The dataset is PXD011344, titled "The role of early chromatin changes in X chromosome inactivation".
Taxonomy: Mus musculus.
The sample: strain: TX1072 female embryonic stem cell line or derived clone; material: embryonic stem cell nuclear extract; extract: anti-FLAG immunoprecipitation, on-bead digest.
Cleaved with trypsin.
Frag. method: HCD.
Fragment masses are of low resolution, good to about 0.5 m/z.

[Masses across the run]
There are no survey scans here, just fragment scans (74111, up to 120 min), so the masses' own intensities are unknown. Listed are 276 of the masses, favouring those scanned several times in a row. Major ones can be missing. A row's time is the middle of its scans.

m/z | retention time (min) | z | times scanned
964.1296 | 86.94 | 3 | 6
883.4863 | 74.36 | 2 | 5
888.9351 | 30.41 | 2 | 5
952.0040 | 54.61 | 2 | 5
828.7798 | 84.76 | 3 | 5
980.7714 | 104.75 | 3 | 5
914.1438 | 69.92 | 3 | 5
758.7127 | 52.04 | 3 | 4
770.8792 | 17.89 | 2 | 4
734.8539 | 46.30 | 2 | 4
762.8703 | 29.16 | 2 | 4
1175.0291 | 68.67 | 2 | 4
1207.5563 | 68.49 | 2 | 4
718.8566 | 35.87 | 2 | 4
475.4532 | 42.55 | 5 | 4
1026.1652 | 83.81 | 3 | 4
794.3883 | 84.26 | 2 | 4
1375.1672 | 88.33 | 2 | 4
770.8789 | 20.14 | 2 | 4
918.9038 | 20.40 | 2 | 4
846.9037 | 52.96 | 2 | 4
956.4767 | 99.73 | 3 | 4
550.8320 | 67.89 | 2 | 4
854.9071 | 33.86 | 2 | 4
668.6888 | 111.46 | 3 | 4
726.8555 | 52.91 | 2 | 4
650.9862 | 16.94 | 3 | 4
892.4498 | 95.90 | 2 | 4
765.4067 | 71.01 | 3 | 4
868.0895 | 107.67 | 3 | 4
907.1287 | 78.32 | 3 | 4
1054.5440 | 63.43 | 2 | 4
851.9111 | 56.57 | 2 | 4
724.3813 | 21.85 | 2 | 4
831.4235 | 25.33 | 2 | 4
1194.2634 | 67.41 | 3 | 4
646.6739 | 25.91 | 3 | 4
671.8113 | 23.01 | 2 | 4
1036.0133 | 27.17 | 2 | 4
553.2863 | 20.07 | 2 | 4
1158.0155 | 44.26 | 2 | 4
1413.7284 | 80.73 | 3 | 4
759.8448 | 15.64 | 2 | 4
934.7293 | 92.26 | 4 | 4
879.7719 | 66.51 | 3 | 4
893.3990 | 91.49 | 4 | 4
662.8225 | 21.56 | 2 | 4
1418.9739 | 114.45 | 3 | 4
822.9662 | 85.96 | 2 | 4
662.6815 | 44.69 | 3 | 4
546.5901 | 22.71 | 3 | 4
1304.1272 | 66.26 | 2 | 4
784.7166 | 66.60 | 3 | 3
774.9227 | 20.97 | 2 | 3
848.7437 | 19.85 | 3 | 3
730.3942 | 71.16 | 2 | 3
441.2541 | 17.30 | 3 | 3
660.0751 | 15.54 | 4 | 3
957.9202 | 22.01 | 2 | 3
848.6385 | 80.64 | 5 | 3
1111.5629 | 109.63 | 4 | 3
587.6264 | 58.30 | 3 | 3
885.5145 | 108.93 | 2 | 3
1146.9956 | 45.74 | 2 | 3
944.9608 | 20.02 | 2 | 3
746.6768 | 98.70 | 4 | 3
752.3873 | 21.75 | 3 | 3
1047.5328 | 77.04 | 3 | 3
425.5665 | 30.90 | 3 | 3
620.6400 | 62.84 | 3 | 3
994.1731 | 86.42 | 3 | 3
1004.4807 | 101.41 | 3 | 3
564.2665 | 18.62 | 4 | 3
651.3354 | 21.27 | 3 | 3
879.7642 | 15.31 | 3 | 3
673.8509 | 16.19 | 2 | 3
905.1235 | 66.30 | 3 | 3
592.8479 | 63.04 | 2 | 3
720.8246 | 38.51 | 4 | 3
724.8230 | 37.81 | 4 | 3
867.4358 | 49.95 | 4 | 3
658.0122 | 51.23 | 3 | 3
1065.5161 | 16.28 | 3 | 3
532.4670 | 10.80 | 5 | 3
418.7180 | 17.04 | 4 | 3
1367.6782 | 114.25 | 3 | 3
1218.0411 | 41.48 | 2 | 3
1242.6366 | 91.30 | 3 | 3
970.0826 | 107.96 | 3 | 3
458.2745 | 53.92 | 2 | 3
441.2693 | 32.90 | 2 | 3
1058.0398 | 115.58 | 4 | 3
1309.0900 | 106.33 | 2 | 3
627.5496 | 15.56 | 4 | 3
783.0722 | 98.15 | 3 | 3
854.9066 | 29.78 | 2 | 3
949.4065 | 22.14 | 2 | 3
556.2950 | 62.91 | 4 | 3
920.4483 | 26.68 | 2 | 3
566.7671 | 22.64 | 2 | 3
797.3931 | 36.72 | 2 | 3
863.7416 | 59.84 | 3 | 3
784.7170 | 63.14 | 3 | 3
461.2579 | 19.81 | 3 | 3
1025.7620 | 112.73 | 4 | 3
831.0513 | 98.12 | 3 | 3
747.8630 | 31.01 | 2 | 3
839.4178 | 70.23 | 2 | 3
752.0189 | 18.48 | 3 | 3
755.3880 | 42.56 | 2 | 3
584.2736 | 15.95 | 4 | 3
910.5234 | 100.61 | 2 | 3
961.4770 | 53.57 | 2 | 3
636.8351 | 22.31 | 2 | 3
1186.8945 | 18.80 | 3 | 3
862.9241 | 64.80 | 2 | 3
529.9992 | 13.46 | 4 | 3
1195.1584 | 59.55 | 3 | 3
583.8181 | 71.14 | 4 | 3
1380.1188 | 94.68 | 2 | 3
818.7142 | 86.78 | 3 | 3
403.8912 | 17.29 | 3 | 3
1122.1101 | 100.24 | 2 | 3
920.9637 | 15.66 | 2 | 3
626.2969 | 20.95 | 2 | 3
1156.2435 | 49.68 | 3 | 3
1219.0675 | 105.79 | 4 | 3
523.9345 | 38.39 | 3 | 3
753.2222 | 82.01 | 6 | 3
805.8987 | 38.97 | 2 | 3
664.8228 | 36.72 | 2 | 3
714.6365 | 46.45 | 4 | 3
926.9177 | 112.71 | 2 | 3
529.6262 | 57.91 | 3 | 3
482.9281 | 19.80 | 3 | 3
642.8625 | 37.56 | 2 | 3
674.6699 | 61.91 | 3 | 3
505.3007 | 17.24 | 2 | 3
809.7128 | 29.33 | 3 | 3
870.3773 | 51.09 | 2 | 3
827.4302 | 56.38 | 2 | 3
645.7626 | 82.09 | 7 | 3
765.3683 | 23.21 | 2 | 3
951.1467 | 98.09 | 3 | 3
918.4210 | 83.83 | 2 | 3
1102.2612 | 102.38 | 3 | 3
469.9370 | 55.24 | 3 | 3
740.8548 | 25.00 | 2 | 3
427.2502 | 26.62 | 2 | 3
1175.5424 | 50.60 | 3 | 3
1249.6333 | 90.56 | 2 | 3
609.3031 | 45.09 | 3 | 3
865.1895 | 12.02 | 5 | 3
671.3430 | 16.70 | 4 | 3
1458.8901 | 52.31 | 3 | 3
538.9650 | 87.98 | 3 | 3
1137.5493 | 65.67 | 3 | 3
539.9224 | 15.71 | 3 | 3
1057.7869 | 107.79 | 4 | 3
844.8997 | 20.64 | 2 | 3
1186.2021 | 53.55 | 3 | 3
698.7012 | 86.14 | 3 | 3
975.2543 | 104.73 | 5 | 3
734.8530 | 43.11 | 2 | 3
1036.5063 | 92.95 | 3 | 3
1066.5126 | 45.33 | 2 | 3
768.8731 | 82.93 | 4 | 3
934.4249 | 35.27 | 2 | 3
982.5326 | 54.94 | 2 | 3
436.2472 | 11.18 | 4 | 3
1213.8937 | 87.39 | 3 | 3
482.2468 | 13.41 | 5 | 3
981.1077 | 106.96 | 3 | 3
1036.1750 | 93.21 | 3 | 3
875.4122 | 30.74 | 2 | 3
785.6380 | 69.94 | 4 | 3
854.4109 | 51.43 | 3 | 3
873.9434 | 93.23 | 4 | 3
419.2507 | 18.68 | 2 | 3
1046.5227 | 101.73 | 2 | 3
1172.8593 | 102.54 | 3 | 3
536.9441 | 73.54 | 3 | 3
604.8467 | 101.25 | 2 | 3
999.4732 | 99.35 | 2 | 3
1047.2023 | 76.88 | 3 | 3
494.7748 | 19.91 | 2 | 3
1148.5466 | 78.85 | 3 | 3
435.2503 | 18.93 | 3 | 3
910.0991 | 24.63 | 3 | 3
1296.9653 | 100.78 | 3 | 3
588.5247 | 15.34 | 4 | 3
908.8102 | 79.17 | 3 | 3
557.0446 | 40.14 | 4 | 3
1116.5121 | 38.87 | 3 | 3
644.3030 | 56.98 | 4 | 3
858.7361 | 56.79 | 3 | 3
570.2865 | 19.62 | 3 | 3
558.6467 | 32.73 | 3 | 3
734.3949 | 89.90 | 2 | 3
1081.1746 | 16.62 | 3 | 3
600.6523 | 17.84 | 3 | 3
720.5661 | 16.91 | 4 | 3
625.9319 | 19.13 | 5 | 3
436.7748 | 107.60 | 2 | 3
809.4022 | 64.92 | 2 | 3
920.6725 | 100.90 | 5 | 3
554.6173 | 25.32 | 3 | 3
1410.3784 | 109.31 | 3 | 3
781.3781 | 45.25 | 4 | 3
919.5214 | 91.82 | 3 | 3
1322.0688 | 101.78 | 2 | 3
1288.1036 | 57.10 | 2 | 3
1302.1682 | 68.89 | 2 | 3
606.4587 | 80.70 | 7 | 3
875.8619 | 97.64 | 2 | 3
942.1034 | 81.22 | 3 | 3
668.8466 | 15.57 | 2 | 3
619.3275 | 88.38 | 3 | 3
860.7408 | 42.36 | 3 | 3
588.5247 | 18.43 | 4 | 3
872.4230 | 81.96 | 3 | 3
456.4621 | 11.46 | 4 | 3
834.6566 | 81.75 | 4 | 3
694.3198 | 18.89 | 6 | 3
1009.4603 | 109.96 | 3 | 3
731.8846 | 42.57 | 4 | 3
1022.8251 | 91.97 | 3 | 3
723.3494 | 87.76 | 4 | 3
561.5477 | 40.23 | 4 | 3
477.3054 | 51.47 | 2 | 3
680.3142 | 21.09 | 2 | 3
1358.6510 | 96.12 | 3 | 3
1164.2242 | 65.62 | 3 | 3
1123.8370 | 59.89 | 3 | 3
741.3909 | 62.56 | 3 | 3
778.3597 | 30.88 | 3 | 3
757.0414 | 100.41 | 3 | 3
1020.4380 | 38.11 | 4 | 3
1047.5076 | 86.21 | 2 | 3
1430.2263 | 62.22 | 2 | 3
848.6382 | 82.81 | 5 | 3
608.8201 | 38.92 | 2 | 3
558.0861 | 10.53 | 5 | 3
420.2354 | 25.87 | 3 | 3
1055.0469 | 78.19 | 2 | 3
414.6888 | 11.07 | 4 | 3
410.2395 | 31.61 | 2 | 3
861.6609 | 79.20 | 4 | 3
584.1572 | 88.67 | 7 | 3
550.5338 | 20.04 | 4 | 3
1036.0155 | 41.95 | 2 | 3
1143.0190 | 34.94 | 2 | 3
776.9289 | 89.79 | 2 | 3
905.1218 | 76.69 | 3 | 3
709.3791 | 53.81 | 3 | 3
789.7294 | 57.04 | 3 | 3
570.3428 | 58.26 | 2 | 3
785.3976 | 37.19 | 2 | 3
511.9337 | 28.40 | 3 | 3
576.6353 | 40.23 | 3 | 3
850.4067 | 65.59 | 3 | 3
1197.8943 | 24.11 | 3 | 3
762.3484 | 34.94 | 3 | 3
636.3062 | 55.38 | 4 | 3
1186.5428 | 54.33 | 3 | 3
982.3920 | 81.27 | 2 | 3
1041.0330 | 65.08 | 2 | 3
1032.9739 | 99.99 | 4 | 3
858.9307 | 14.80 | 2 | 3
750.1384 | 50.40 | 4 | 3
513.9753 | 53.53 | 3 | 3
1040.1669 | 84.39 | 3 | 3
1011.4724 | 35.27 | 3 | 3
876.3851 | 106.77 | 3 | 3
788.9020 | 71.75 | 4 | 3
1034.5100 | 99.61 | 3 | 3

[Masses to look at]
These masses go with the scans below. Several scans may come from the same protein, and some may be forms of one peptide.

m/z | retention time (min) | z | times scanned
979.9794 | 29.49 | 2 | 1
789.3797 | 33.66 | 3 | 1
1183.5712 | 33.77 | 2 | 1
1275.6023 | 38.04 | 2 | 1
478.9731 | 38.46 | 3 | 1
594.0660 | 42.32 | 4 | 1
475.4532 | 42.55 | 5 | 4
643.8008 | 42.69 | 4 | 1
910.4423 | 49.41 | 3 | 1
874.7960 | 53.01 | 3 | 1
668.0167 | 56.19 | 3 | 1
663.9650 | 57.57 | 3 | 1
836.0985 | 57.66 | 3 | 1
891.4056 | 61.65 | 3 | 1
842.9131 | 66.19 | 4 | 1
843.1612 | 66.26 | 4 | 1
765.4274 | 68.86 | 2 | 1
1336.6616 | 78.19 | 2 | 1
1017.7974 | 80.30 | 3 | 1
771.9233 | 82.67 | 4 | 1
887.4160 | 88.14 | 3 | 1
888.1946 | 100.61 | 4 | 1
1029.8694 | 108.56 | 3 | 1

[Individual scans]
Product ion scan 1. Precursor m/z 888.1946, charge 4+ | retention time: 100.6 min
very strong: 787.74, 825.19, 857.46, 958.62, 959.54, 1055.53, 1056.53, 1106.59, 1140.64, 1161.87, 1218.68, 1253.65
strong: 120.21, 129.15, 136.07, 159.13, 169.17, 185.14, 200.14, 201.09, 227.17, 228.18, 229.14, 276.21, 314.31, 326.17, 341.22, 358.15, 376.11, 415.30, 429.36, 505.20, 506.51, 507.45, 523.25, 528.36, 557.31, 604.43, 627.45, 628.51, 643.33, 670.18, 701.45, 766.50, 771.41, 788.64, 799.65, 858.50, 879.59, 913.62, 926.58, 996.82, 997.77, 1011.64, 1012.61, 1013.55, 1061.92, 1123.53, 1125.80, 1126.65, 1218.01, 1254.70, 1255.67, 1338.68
Possible identities: {"DLEWVERLDVTLGPVPEVSETQPTPQNQDQK picked at isotope +2": "80%", "DLEWVERLDVTLGPVPEVSETQPTPQNQDQ[Deamidated]K picked at isotope +1": "5%"}
A deamidated peptide is hard to tell from a heavier isotope of the unmodified one.
From: Probable rRNA-processing protein EBP2 (Ebna1bp2, Q9D903)
Identified fragments (first sequence): 129.15 [y1-H2O+], 159.13 [W immonium], 358.15 [b3+], 429.36 [y7++], 528.36 [y9++], 628.51 [b10++], 643.33 [b5+], 857.46 [y7+], 913.62 [y16++], 926.58 [y25+++], 958.62 [y8+], 1011.64 [y18++], 1055.53 [y9+], 1056.53 [y9+ isotope], 1338.68 [b11-H2O+]

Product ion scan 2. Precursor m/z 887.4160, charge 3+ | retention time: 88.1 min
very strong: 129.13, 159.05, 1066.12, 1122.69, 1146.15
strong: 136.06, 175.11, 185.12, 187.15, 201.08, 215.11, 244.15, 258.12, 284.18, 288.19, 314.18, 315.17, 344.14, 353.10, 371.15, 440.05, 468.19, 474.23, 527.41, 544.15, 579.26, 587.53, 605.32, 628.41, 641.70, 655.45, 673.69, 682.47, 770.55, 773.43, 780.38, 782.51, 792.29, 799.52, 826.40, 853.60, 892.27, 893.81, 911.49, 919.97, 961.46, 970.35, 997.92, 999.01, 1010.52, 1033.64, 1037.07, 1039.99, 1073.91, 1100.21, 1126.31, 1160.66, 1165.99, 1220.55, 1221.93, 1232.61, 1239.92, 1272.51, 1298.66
Possible identities: none found

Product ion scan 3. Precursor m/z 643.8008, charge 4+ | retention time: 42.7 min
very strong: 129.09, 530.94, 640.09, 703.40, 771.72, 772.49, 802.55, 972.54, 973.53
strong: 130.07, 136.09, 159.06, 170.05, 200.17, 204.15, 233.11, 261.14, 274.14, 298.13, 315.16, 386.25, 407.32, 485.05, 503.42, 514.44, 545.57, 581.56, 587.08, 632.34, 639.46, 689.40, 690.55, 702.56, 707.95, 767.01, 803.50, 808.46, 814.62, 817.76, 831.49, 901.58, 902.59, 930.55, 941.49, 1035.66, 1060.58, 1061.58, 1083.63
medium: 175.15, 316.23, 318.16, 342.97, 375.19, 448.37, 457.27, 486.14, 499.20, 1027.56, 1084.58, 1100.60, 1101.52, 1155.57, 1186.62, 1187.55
Possible identities: {"MEKDYSYLKEVCDHQAEQLSR": "99%"}
From: Cytospin-B (Specc1, Q5SXY1)
Identified fragments: 136.09 [Y immonium], 175.15 [y1+], 233.11 [a2+], 261.14 [b2+], 375.19 [y3+], 503.42 [y4+], 581.56 [b14+++], 632.34 [y5+], 639.46 [precursor-H2O++++], 703.40 [y6+], 707.95 [y12++], 771.72 [y19+++ or y13++], 814.62 [y20+++], 831.49 [y7+], 1035.66 [b17++], 1083.63 [y9+], 1084.58 [y9+ isotope], 1186.62 [y10+], 1187.55 [y10+ isotope]

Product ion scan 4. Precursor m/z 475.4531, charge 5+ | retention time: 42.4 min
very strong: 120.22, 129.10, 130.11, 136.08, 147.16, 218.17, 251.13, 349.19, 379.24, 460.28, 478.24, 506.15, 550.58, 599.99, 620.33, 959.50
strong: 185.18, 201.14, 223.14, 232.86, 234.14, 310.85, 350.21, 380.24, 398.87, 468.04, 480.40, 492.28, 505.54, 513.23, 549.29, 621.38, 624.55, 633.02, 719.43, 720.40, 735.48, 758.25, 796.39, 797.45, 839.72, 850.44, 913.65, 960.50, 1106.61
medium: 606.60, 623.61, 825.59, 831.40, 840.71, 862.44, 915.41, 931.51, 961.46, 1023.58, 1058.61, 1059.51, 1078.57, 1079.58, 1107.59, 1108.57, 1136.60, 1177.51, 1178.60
Possible identities: {"LHQLQVPTKRPTDYFAEMAK": "99%"}
From: Probable rRNA-processing protein EBP2 (Ebna1bp2, Q9D903)
Identified fragments: 120.22 [F immonium], 129.10 [y1-H2O+], 136.08 [Y immonium], 147.16 [y1+], 201.14 [y2-NH3+], 218.17 [y2+], 223.14 [a2+], 251.13 [b2+], 310.85 [b5++], 349.19 [y3+], 350.21 [y3+ isotope], 379.24 [b3+], 380.24 [b3+ isotope], 478.24 [y4+], 492.28 [b4+], 549.29 [y5+], 620.33 [b5+], 621.38 [b5+ isotope], 633.02 [b16+++], 719.43 [b6+], 758.25 [b13++], 839.72 [b14++], 1058.61 [y9-NH3+], 1059.51 [y9-NH3+ isotope], 1078.57 [b18++]

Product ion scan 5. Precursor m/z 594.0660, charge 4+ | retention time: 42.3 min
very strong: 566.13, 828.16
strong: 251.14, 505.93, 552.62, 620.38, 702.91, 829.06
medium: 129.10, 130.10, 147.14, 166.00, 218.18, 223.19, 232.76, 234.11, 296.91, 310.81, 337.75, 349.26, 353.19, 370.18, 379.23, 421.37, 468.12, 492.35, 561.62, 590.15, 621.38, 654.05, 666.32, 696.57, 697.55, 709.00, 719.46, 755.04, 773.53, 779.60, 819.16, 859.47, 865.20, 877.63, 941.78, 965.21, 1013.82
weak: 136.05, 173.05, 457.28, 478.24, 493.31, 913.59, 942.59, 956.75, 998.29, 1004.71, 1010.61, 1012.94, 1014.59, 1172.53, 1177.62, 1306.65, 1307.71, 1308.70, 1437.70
The same neutral mass as scan 4, in a different charge state and at about the same time. The peaks in common include that scan's b4+, b5+, b5++, b6+, y1+, y2+, y3+ and y4+.
Possible identities: {"LHQLQVPTKRPTDYFAEMAK": "99%"}
From: Probable rRNA-processing protein EBP2 (Ebna1bp2, Q9D903)
Identified fragments: 129.10 [y1-H2O+], 136.05 [Y immonium], 147.14 [y1+], 218.18 [y2+], 223.19 [a2+], 234.11 [b2-NH3+], 251.14 [b2+], 310.81 [b5++], 349.26 [y3+], 379.23 [b3+], 478.24 [y4+], 492.35 [b4+], 493.31 [b4+ isotope], 505.93 [b13+++], 552.62 [y14+++], 620.38 [b5+], 621.38 [b5+ isotope], 719.46 [b6+], 779.60 [y13++], 819.16 [y14-H2O++], 828.16 [y14++], 859.47 [y7+], 877.63 [y15++], 941.78 [y16++], 998.29 [y17++], 1012.94 [b17++], 1172.53 [y10+]

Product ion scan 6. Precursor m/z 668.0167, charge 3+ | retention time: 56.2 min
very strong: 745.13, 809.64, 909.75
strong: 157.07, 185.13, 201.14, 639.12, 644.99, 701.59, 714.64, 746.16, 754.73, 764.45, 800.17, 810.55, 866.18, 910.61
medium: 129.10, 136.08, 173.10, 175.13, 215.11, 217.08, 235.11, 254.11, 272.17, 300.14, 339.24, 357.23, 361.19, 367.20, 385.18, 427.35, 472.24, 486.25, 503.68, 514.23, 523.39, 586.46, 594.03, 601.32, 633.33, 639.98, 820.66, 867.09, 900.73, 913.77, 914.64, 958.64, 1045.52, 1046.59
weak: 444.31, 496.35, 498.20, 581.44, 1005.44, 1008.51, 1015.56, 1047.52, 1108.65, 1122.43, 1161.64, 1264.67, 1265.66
Possible identities: {"SPSLESLSRPPSLGFGNTR": "99%"}
From: Cytospin-B (Specc1, Q5SXY1)
Identified fragments: 157.07 [a2+ or y1-H2O+], 175.13 [y1+], 185.13 [b2+], 254.11 [b3-H2O+], 272.17 [b3+], 357.23 [a4+], 367.20 [b4-H2O+], 385.18 [b4+], 486.25 [a5+], 496.35 [b5-H2O+], 514.23 [b5+], 523.39 [y10++], 601.32 [b6+ or y11++], 633.33 [y6-H2O+], 639.12 [y18+++], 644.99 [y12++], 701.59 [y13++], 745.13 [y14++], 764.45 [y7+], 809.64 [y15++], 866.18 [y16++], 909.75 [y17++], 1045.52 [y10+], 1046.59 [y10+ isotope]

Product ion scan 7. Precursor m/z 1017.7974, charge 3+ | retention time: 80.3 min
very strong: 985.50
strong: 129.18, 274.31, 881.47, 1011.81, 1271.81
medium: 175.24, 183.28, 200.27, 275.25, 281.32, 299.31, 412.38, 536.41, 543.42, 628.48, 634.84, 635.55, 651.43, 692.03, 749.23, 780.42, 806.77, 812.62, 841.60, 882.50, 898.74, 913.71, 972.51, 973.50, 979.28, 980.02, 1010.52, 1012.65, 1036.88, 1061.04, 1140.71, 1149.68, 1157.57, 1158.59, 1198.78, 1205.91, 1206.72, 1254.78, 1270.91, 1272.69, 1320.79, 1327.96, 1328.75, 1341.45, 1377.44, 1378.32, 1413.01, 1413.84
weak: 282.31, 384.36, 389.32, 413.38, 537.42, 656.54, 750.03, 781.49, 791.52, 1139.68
Possible identities: unknown

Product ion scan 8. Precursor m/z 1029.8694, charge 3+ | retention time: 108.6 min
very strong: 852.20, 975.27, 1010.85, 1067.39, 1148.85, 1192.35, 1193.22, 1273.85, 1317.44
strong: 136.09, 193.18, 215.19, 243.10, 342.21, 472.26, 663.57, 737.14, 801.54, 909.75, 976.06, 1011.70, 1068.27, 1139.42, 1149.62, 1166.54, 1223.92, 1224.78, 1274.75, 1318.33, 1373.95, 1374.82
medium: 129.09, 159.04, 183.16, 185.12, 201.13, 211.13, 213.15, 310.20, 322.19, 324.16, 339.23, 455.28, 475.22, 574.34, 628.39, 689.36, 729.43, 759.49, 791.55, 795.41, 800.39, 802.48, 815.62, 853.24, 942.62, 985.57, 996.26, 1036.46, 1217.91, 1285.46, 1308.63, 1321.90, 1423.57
Possible identities: {"EIVLSYSYIAMDTEFPGVVVRPIGEFR": "99%"}
From: CCR4-NOT transcription complex subunit 8 (Cnot8, Q9D8X5)
Identified fragments: 136.09 [Y immonium], 215.19 [a2+], 243.10 [b2+], 322.19 [y2+], 324.16 [b3-H2O+], 342.21 [b3+], 455.28 [b4+], 663.57 [y12++], 737.14 [y13++], 795.41 [y21+++], 801.54 [y14++], 852.20 [y15++], 909.75 [y16++], 975.27 [y17++], 1010.85 [y18++], 1067.39 [y19++], 1139.42 [b10+ or y20-H2O++], 1148.85 [y20++], 1192.35 [y21++], 1273.85 [y22++], 1317.44 [y23++], 1373.95 [y24++], 1423.57 [y25++]

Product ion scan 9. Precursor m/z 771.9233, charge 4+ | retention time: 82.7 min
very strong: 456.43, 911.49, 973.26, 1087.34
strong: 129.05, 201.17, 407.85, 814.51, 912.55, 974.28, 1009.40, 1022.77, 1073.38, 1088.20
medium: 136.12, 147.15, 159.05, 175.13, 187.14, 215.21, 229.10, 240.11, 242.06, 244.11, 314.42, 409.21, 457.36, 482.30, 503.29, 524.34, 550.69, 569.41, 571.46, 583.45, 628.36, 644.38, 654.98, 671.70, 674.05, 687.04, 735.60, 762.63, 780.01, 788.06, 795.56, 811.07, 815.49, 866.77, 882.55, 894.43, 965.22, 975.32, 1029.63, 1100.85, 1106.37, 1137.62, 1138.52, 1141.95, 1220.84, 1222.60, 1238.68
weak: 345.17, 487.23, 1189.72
Possible identities: {"DLPRPSEVNETILRPLNVEPPLTDLQK picked at isotope +1": "80%"}
From: Cell division cycle 5-like protein (Cdc5l, Q6A068), if the peptide is right
Identified fragments: 129.05 [y1-H2O+], 147.15 [y1+], 201.17 [a2+], 229.10 [b2+], 407.85 [y7++], 456.43 [y8++], 482.30 [b4+], 503.29 [y4+], 569.41 [b10++], 795.56 [b7+], 814.51 [y7+], 815.49 [y7+ isotope], 894.43 [b8+], 911.49 [y8+], 912.55 [y8+ isotope], 965.22 [y17-H2O++], 973.26 [b17++], 1022.77 [b18++], 1029.63 [y18-H2O++], 1087.34 [b19++], 1137.62 [b10+], 1238.68 [b11+]

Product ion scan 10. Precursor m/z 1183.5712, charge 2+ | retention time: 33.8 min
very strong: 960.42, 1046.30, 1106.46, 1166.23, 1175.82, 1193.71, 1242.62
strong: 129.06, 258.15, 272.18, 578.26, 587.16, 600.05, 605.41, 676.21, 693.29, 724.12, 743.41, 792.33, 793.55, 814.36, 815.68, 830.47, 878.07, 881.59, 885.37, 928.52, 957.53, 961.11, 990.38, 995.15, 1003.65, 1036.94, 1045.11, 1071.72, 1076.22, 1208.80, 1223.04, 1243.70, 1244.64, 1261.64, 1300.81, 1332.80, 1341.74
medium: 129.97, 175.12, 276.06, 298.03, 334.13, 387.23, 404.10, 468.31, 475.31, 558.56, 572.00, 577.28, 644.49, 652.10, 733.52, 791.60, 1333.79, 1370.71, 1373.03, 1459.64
Possible identities: {"LYGLGTGVAQKQNEDVDCAQEK": "99%"}
From: CCR4-NOT transcription complex subunit 8 (Cnot8, Q9D8X5)
Identified fragments: 129.06 [y1-H2O+], 258.15 [y2-H2O+], 276.06 [y2+], 334.13 [b3+], 387.23 [y3-NH3+], 404.10 [y3+], 475.31 [y4+], 577.28 [a6+], 578.26 [y5+], 587.16 [b6-H2O+], 605.41 [b6+], 644.49 [b7-H2O+], 676.21 [y6-NH3+], 693.29 [y6+], 733.52 [a8+], 743.41 [b8-H2O+], 792.33 [y7+], 814.36 [b9-H2O+], 881.59 [y16++], 960.42 [b10+], 1046.30 [b20++], 1459.64 [b14+]

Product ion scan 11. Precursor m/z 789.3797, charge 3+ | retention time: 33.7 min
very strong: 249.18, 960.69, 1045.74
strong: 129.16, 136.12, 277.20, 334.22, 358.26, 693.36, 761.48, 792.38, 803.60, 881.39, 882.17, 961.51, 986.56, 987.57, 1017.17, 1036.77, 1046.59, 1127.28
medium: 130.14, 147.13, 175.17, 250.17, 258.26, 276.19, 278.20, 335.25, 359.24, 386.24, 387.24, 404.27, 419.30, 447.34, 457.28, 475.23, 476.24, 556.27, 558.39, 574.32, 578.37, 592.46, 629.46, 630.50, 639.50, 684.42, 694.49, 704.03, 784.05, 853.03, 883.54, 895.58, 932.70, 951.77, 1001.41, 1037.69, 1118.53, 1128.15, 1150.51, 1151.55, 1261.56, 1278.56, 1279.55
The same neutral mass as scan 10, in a different charge state and at about the same time. Shared peaks include that scan's b3+, y2+, y3+, y4+, y5+, y6+, y7+ and y16++.
Possible identities: {"LYGLGTGVAQKQNEDVDCAQEK": "99%"}
From: CCR4-NOT transcription complex subunit 8 (Cnot8, Q9D8X5)
Identified fragments: 129.16 [y1-H2O+], 136.12 [Y immonium], 147.13 [y1+], 249.18 [a2+], 258.26 [y2-H2O+], 276.19 [y2+], 277.20 [b2+], 334.22 [b3+], 386.24 [y3-H2O+], 404.27 [y3+], 419.30 [a4+], 447.34 [b4+], 457.28 [y4-H2O+], 475.23 [y4+], 578.37 [y5+], 693.36 [y6+], 694.49 [y6+ isotope], 704.03 [y12++], 761.48 [b8+], 792.38 [y7+], 803.60 [y14++], 853.03 [y15++], 881.39 [y16++], 960.69 [y18++], 1017.17 [y19++], 1045.74 [y20++], 1127.28 [y21++], 1150.51 [y10+], 1151.55 [y10+ isotope], 1261.56 [y11-NH3+], 1278.56 [y11+], 1279.55 [y11+ isotope]

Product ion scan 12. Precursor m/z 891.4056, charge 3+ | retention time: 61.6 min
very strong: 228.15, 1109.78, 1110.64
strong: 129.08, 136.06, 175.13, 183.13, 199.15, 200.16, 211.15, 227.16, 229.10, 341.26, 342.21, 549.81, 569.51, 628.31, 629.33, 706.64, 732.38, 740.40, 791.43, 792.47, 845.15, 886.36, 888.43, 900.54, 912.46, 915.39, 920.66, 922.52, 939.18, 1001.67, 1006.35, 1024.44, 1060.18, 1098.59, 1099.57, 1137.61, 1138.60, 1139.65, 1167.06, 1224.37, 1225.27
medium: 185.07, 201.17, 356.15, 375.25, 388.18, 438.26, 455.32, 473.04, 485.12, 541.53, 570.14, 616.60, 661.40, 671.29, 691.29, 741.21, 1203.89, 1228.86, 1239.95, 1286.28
Possible identities: {"LNINPEDGMADYSDPSYVKQMER": "90%"}
From: Cell division cycle 5-like protein (Cdc5l, Q6A068)
Identified fragments: 136.06 [Y immonium], 175.13 [y1+], 200.16 [a2+], 211.15 [b2-NH3+], 228.15 [b2+], 341.26 [b3+], 438.26 [b4-NH3+], 455.32 [b4+], 569.51 [y9++], 691.29 [y5+], 845.15 [y14++], 939.18 [y16++], 1109.78 [y19++], 1110.64 [b20-H2O++], 1137.61 [y9+]

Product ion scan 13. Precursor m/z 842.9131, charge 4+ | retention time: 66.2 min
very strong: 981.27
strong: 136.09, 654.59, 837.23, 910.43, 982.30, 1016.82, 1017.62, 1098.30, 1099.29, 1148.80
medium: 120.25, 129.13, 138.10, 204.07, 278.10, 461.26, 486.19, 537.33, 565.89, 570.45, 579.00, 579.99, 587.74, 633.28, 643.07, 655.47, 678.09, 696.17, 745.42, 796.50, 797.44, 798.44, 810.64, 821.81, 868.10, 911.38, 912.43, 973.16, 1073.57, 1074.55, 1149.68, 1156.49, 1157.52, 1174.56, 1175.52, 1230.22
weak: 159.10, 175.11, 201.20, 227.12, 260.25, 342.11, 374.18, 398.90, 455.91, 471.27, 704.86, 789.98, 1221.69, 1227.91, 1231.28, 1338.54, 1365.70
Possible identities: {"RTPMFYNYTYAPEDTEVLRPYSNVSNLK": "98%"}
From: Myotubularin-related protein 5 (Sbf1, Q6ZPE2)
Identified fragments: 120.25 [F immonium], 136.09 [Y immonium], 260.25 [y2+], 374.18 [y3+], 398.90 [b6++], 455.91 [b7++], 461.26 [y4+], 486.19 [b4+], 537.33 [b8++], 579.00 [y15+++ or b9-H2O++], 633.28 [b5+], 654.59 [y17+++], 704.86 [b11++], 796.50 [b6+], 797.44 [b6+ isotope], 810.64 [y14++], 868.10 [y15++], 910.43 [b7+], 911.38 [b7+ isotope], 981.27 [y17++], 1016.82 [y18++], 1073.57 [b8+], 1074.55 [b8+ isotope], 1098.30 [y19++], 1148.80 [y20++], 1156.49 [b9-H2O+], 1157.52 [b9-NH3+], 1174.56 [b9+ or b19++], 1230.22 [y21++]

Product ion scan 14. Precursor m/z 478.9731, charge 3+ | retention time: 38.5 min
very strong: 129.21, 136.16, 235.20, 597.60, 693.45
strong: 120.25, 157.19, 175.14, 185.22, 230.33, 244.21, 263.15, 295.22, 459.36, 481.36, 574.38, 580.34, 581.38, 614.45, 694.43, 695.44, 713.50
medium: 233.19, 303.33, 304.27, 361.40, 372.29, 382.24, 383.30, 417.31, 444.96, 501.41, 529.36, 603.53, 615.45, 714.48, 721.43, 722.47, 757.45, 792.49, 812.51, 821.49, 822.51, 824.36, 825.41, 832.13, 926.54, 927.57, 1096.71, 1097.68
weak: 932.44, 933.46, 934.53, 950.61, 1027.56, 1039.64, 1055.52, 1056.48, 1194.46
Possible identities: {"LKPGLNVVLEKPK": "99%"}
From: Probable rRNA-processing protein EBP2 (Ebna1bp2, Q9D903)
Identified fragments: 129.21 [y1-H2O+], 244.21 [y2+], 303.33 [b6-H2O++], 372.29 [y3+], 481.36 [a5+], 501.41 [y4+], 597.60 [y11++], 614.45 [y5+], 615.45 [y5+ isotope], 713.50 [y6+], 714.48 [y6+ isotope], 722.47 [b7+], 812.51 [y7+], 821.49 [b8+], 926.54 [y8+], 1039.64 [y9+], 1096.71 [y10+]

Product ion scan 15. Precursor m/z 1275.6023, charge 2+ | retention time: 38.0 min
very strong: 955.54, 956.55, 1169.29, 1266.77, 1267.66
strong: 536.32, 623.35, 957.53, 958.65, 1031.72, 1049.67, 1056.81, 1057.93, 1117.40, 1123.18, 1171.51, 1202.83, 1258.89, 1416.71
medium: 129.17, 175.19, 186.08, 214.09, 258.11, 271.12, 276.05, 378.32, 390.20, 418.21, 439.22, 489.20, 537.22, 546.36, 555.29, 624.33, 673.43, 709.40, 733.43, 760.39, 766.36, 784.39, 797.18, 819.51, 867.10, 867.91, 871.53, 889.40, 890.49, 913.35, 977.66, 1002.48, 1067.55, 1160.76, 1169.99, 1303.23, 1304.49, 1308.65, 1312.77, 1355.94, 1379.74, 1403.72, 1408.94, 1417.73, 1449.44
Possible identities: {"NVGFATNNSEHITYLEHSPYEK": "99%"}
From: Cell division cycle 5-like protein (Cdc5l, Q6A068)
Identified fragments: 129.17 [y1-H2O+], 186.08 [a2+], 214.09 [b2+], 258.11 [y2-H2O+], 271.12 [b3+], 276.05 [y2+], 390.20 [a4+], 418.21 [b4+], 439.22 [y3+], 489.20 [b5+], 536.32 [y4+], 537.22 [y4+ isotope], 623.35 [y5+], 624.33 [y5+ isotope], 760.39 [y6+], 867.10 [y14++], 889.40 [y7+], 955.54 [b17-H2O++], 1002.48 [y8+], 1031.72 [y17++], 1056.81 [b19++], 1169.29 [y20++], 1171.51 [b11+], 1202.83 [b21++], 1266.77 [precursor-H2O++], 1379.74 [y11+]

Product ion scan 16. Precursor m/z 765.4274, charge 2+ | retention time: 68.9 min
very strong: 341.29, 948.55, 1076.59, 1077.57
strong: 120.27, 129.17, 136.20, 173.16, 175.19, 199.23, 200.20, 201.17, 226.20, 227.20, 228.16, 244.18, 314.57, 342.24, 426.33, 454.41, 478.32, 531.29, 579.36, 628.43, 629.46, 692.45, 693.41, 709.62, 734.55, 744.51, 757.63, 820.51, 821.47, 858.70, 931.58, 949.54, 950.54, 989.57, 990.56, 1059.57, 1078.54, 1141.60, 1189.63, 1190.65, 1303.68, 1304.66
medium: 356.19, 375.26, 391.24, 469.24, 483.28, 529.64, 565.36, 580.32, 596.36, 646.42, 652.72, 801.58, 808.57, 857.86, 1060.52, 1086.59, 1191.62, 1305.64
Possible identities: {"LLNIQQQLTCSLR": "99%"}
From: Cytospin-B (Specc1, Q5SXY1)
Identified fragments: 175.19 [y1+], 199.23 [a2+], 227.20 [b2+], 341.29 [b3+], 375.26 [y3+], 426.33 [a4+], 454.41 [b4+], 478.32 [y4+], 565.36 [b5-NH3+], 579.36 [y5+], 580.32 [y5+ isotope], 692.45 [y6+], 820.51 [y7+], 948.55 [y8+], 949.54 [y8+ isotope], 1059.57 [y9-NH3+], 1060.52 [y9-NH3+ isotope], 1076.59 [y9+], 1077.57 [y9+ isotope], 1189.63 [y10+], 1190.65 [y10+ isotope], 1303.68 [y11+], 1304.66 [y11+ isotope]

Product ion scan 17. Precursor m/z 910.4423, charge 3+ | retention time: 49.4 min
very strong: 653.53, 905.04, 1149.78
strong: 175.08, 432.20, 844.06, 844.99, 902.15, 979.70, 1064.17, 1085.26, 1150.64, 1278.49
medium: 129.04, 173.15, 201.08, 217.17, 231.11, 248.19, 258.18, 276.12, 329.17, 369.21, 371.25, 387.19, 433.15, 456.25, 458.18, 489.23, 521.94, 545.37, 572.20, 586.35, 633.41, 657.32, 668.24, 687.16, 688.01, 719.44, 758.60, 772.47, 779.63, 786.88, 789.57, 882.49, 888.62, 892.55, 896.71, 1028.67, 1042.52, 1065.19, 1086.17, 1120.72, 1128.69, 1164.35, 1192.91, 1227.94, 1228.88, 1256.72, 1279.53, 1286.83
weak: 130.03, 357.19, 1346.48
Possible identities: {"SLQEQADAAEERAGSLQRELDQER": "99%"}
From: Tropomyosin 1, alpha (Tpm1, E9Q455)
Identified fragments: 173.15 [a2+], 175.08 [y1+], 201.08 [b2+], 329.17 [b3+], 432.20 [y3+], 433.15 [y3+ isotope], 458.18 [b4+], 586.35 [b5+], 653.53 [y17+++], 657.32 [b6+], 772.47 [b15++ or b7+], 779.63 [y13++], 844.06 [y14++ or y22+++], 979.70 [y17++], 1149.78 [b21++], 1278.49 [b23++]

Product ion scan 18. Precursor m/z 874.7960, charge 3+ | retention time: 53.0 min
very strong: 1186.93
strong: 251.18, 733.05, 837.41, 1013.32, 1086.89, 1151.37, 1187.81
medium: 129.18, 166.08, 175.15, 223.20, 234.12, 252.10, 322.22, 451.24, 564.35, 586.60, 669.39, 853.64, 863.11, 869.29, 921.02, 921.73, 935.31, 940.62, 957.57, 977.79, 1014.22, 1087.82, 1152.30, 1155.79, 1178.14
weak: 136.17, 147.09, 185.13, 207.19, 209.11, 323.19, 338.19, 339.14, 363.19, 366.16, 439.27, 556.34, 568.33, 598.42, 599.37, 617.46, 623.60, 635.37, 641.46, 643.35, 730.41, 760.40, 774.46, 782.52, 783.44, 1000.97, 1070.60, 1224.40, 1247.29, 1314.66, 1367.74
Possible identities: {"IHAEFALQNSLLAQEEQRQLQR": "99%"}
From: E3 ubiquitin-protein ligase TRIM21 (Trim21, Q62191)
Identified fragments: 175.15 [y1+], 223.20 [a2+], 234.12 [b2-NH3+], 251.18 [b2+], 322.22 [b3+], 451.24 [b4+], 556.34 [b10++], 598.42 [b5+], 643.35 [y10++], 782.52 [b7+], 837.41 [y21+++], 921.02 [y15++], 940.62 [y7-NH3+], 957.57 [y7+], 977.79 [y16++], 1013.32 [y17++], 1086.89 [y18++], 1151.37 [y19++], 1186.93 [y20++]

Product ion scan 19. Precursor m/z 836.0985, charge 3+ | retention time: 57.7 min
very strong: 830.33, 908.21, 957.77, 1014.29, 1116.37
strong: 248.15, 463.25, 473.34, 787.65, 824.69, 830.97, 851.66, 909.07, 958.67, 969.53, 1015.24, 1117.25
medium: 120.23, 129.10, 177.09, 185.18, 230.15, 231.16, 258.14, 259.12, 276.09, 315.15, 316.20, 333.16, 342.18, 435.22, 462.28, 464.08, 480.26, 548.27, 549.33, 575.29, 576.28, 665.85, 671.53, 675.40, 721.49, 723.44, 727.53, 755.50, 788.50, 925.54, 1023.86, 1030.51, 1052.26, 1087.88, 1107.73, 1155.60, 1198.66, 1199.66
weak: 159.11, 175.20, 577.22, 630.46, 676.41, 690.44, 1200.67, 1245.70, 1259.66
Possible identities: {"QFGFIVLTTSAGIMDHEEARRK": "90%"}
From: Small ribosomal subunit protein uS8 (Rps15a, P62245)
Identified fragments: 120.23 [F immonium], 129.10 [y1-H2O+], 230.15 [y3++], 248.15 [a2+], 258.14 [b2-H2O+], 276.09 [b2+], 315.15 [b3-H2O+], 316.20 [b3-NH3+], 333.16 [b3+], 462.28 [b4-H2O+], 463.25 [y7++ or b4-NH3+], 480.26 [b4+], 575.29 [b5-H2O+], 576.28 [b5-NH3+], 577.22 [b5-NH3+ isotope], 671.53 [y11++], 675.40 [b6-NH3+], 676.41 [b6-NH3+ isotope], 830.33 [precursor-H2O+++], 851.66 [y15++], 908.21 [y16++], 925.54 [y7+], 957.77 [y17++], 1014.29 [y18++], 1087.88 [y19++], 1116.37 [y20++]

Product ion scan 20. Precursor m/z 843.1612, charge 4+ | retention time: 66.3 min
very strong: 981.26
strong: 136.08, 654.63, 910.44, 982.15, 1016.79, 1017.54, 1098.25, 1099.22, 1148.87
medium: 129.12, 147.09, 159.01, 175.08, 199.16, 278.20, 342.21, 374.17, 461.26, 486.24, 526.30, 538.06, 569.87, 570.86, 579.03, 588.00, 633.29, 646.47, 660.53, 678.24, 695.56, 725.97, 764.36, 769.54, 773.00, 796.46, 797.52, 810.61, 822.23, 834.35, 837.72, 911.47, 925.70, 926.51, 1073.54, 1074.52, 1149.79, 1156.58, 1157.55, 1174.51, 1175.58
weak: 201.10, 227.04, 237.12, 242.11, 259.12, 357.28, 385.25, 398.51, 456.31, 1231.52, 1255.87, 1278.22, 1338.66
Possible identities: {"RTPMFYNYTYAPEDTEVLRPYSNVSNLK picked at isotope +1": "45%", "RTPMFYN[Deamidated]YTYAPEDTEVLRPYSNVSNLK": "30%", "RTPMFYNYTYAPEDTEVLRPYSN[Deamidated]VSNLK": "10%"}
From: Myotubularin-related protein 5 (Sbf1, Q6ZPE2)
Identified fragments (first sequence): 136.08 [Y immonium], 147.09 [y1+], 242.11 [y2-H2O+], 357.28 [y3-NH3+], 374.17 [y3+], 461.26 [y4+], 486.24 [b4+], 579.03 [y15+++ or b9-H2O++], 588.00 [b9++], 633.29 [b5+], 654.63 [y17+++], 695.56 [y12++], 796.46 [b6+], 797.52 [b6+ isotope], 810.61 [y14++], 910.44 [b7+], 911.47 [b7+ isotope], 925.70 [b15++], 981.26 [y17++], 1016.79 [y18++], 1073.54 [b8+], 1098.25 [y19++], 1148.87 [y20++], 1156.58 [b9-H2O+], 1174.51 [b9+], 1175.58 [b9+ isotope], 1278.22 [y22-H2O++]

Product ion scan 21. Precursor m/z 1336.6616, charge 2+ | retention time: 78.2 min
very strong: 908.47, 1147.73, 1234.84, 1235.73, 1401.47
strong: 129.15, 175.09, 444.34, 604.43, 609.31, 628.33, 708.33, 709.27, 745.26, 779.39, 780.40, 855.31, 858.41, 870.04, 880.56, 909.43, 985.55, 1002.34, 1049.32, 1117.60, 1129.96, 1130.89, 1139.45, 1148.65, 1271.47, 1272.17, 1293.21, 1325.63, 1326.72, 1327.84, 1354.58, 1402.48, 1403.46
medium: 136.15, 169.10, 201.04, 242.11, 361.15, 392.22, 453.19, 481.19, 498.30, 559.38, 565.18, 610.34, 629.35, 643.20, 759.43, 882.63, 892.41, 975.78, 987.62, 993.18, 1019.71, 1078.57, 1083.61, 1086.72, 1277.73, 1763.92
Possible identities: {"LTEHQVAEPPEDWPALIWQQQR picked at isotope +1": "50%", "LTEHQ[Deamidated]VAEPPEDWPALIWQQQR": "25%"}
A deamidated peptide is hard to tell from a heavier isotope of the unmodified one.
From: Enhancer of mRNA-decapping protein 4 (Edc4, Q3UJB9), if the peptide is right
Identified fragments (first sequence): 175.09 [y1+], 453.19 [a4+], 481.19 [b4+], 559.38 [y4+], 609.31 [b5+], 610.34 [b5+ isotope], 708.33 [b6+], 709.27 [b6+ isotope], 745.26 [y5+], 779.39 [b7+], 780.40 [b7+ isotope], 858.41 [y6+], 882.63 [y14++], 908.47 [b8+], 909.43 [b8+ isotope], 1139.45 [y9+], 1325.63 [y10+], 1326.72 [y10+ isotope], 1763.92 [y14+]

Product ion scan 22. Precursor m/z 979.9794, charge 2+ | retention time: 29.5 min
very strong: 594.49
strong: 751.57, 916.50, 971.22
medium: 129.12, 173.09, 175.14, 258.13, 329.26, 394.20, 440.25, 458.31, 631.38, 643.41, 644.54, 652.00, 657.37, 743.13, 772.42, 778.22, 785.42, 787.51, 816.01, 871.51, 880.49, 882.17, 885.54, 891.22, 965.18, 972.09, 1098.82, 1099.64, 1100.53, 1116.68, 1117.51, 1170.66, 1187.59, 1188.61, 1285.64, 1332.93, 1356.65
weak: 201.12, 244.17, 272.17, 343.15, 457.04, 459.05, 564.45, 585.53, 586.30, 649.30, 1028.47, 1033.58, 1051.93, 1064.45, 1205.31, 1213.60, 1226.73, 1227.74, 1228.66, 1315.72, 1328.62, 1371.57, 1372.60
Compared with scan 17, the neutral mass is about 770.36 Da lighter. Shared peaks include that scan's b2+, b3+, b4+, b6+ and y1+. Shifted by that mass, divided by the ion's charge: that scan's y17++ to 594.49 (y11++ here).
Possible identities: {"SLQEQADAAEERAGSLQR": "99%"}
From: Tropomyosin 1, alpha (Tpm1, E9Q455)
Identified fragments: 173.09 [a2+], 175.14 [y1+], 201.12 [b2+], 329.26 [b3+], 440.25 [b4-H2O+], 458.31 [b4+], 594.49 [y11++], 631.38 [y6+], 652.00 [y12++], 657.37 [b6+], 751.57 [y14++], 772.42 [b7+], 787.51 [y7+], 816.01 [y15++], 916.50 [y8+], 971.22 [precursor-H2O++], 1028.47 [y9-NH3+], 1099.64 [y10-NH3+], 1100.53 [y10-NH3+ isotope], 1116.68 [y10+], 1117.51 [y10+ isotope], 1170.66 [y11-NH3+], 1187.59 [y11+], 1188.61 [y11+ isotope], 1285.64 [y12-NH3+], 1328.62 [b12+], 1356.65 [y13-NH3+]

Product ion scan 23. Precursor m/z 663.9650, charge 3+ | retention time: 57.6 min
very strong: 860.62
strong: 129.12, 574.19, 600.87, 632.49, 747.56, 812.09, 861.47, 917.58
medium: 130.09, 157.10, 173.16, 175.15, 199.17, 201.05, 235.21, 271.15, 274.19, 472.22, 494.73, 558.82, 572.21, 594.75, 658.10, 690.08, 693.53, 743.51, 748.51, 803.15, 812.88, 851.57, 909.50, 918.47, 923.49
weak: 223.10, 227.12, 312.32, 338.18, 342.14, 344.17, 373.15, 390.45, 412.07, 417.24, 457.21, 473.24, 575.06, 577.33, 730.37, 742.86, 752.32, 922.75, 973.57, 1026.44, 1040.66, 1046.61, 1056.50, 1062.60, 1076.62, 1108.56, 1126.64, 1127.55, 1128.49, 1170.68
Possible identities: {"GVNPEDDFQREMSFYR": "99%"}
From: Probable rRNA-processing protein EBP2 (Ebna1bp2, Q9D903)
Identified fragments: 129.12 [a2+], 157.10 [b2+], 175.15 [y1+], 271.15 [b3+], 338.18 [y2+], 494.73 [y7++], 558.82 [y8++], 572.21 [y4+], 574.19 [y13+++], 632.49 [y9++], 658.10 [precursor-H2O+++], 690.08 [y10++], 747.56 [y11++], 803.15 [y12-H2O++ or y12-NH3++], 812.09 [y12++], 860.62 [y13++], 917.58 [y14++]

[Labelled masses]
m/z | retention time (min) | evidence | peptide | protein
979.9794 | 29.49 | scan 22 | SLQEQADAAEERAGSLQR | Tpm1
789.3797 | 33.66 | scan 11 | LYGLGTGVAQKQNEDVDCAQEK | Cnot8
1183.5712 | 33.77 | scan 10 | LYGLGTGVAQKQNEDVDCAQEK | Cnot8
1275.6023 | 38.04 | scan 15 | NVGFATNNSEHITYLEHSPYEK | Cdc5l
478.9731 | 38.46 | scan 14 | LKPGLNVVLEKPK | Ebna1bp2
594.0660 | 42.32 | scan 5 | LHQLQVPTKRPTDYFAEMAK | Ebna1bp2
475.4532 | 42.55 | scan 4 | LHQLQVPTKRPTDYFAEMAK | Ebna1bp2
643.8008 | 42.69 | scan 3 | MEKDYSYLKEVCDHQAEQLSR | Specc1
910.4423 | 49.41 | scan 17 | SLQEQADAAEERAGSLQRELDQER | Tpm1
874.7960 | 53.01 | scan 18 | IHAEFALQNSLLAQEEQRQLQR | Trim21
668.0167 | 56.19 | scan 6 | SPSLESLSRPPSLGFGNTR | Specc1
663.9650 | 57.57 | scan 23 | GVNPEDDFQREMSFYR | Ebna1bp2
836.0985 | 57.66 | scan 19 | QFGFIVLTTSAGIMDHEEARRK | Rps15a
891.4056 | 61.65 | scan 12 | LNINPEDGMADYSDPSYVKQMER | Cdc5l
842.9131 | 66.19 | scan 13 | RTPMFYNYTYAPEDTEVLRPYSNVSNLK | Sbf1
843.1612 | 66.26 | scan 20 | RTPMFYNYTYAPEDTEVLRPYSNVSNLK picked at isotope +1 (modification uncertain) | Sbf1
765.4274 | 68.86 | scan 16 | LLNIQQQLTCSLR | Specc1
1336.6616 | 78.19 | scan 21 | LTEHQVAEPPEDWPALIWQQQR picked at isotope +1 (uncertain) | Edc4, if the peptide is right
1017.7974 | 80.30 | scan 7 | not assigned | -
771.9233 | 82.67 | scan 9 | DLPRPSEVNETILRPLNVEPPLTDLQK picked at isotope +1 (uncertain) | Cdc5l, if the peptide is right
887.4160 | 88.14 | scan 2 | not assigned | -
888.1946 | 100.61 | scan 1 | DLEWVERLDVTLGPVPEVSETQPTPQNQDQK picked at isotope +2 (uncertain) | Ebna1bp2
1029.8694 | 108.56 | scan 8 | EIVLSYSYIAMDTEFPGVVVRPIGEFR | Cnot8

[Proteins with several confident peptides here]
- Scans 1, 4, 5, 14 and 23: 4 peptides of Probable rRNA-processing protein EBP2 (Ebna1bp2, Q9D903). These scans cover residues 32-44, 63-93, 95-110 and 123-142 of its 306 residues.
- Scans 3, 6 and 16: 3 peptides of Cytospin-B (Specc1, Q5SXY1). These scans cover residues 483-495, 622-642 and 912-930 of its 1067 residues.
- Scans 8, 10 and 11: 2 peptides of CCR4-NOT transcription complex subunit 8 (Cnot8, Q9D8X5). These scans cover residues 29-55 and 259-280 of its 292 residues.
- Scans 12 and 15: 2 peptides of Cell division cycle 5-like protein (Cdc5l, Q6A068). These scans cover residues 448-470 and 602-623 of its 802 residues. Scan 9 may belong here too.
- Scans 17 and 22: 2 peptides of Tropomyosin 1, alpha (Tpm1, E9Q455). These scans cover residues 16-39 of its 251 residues.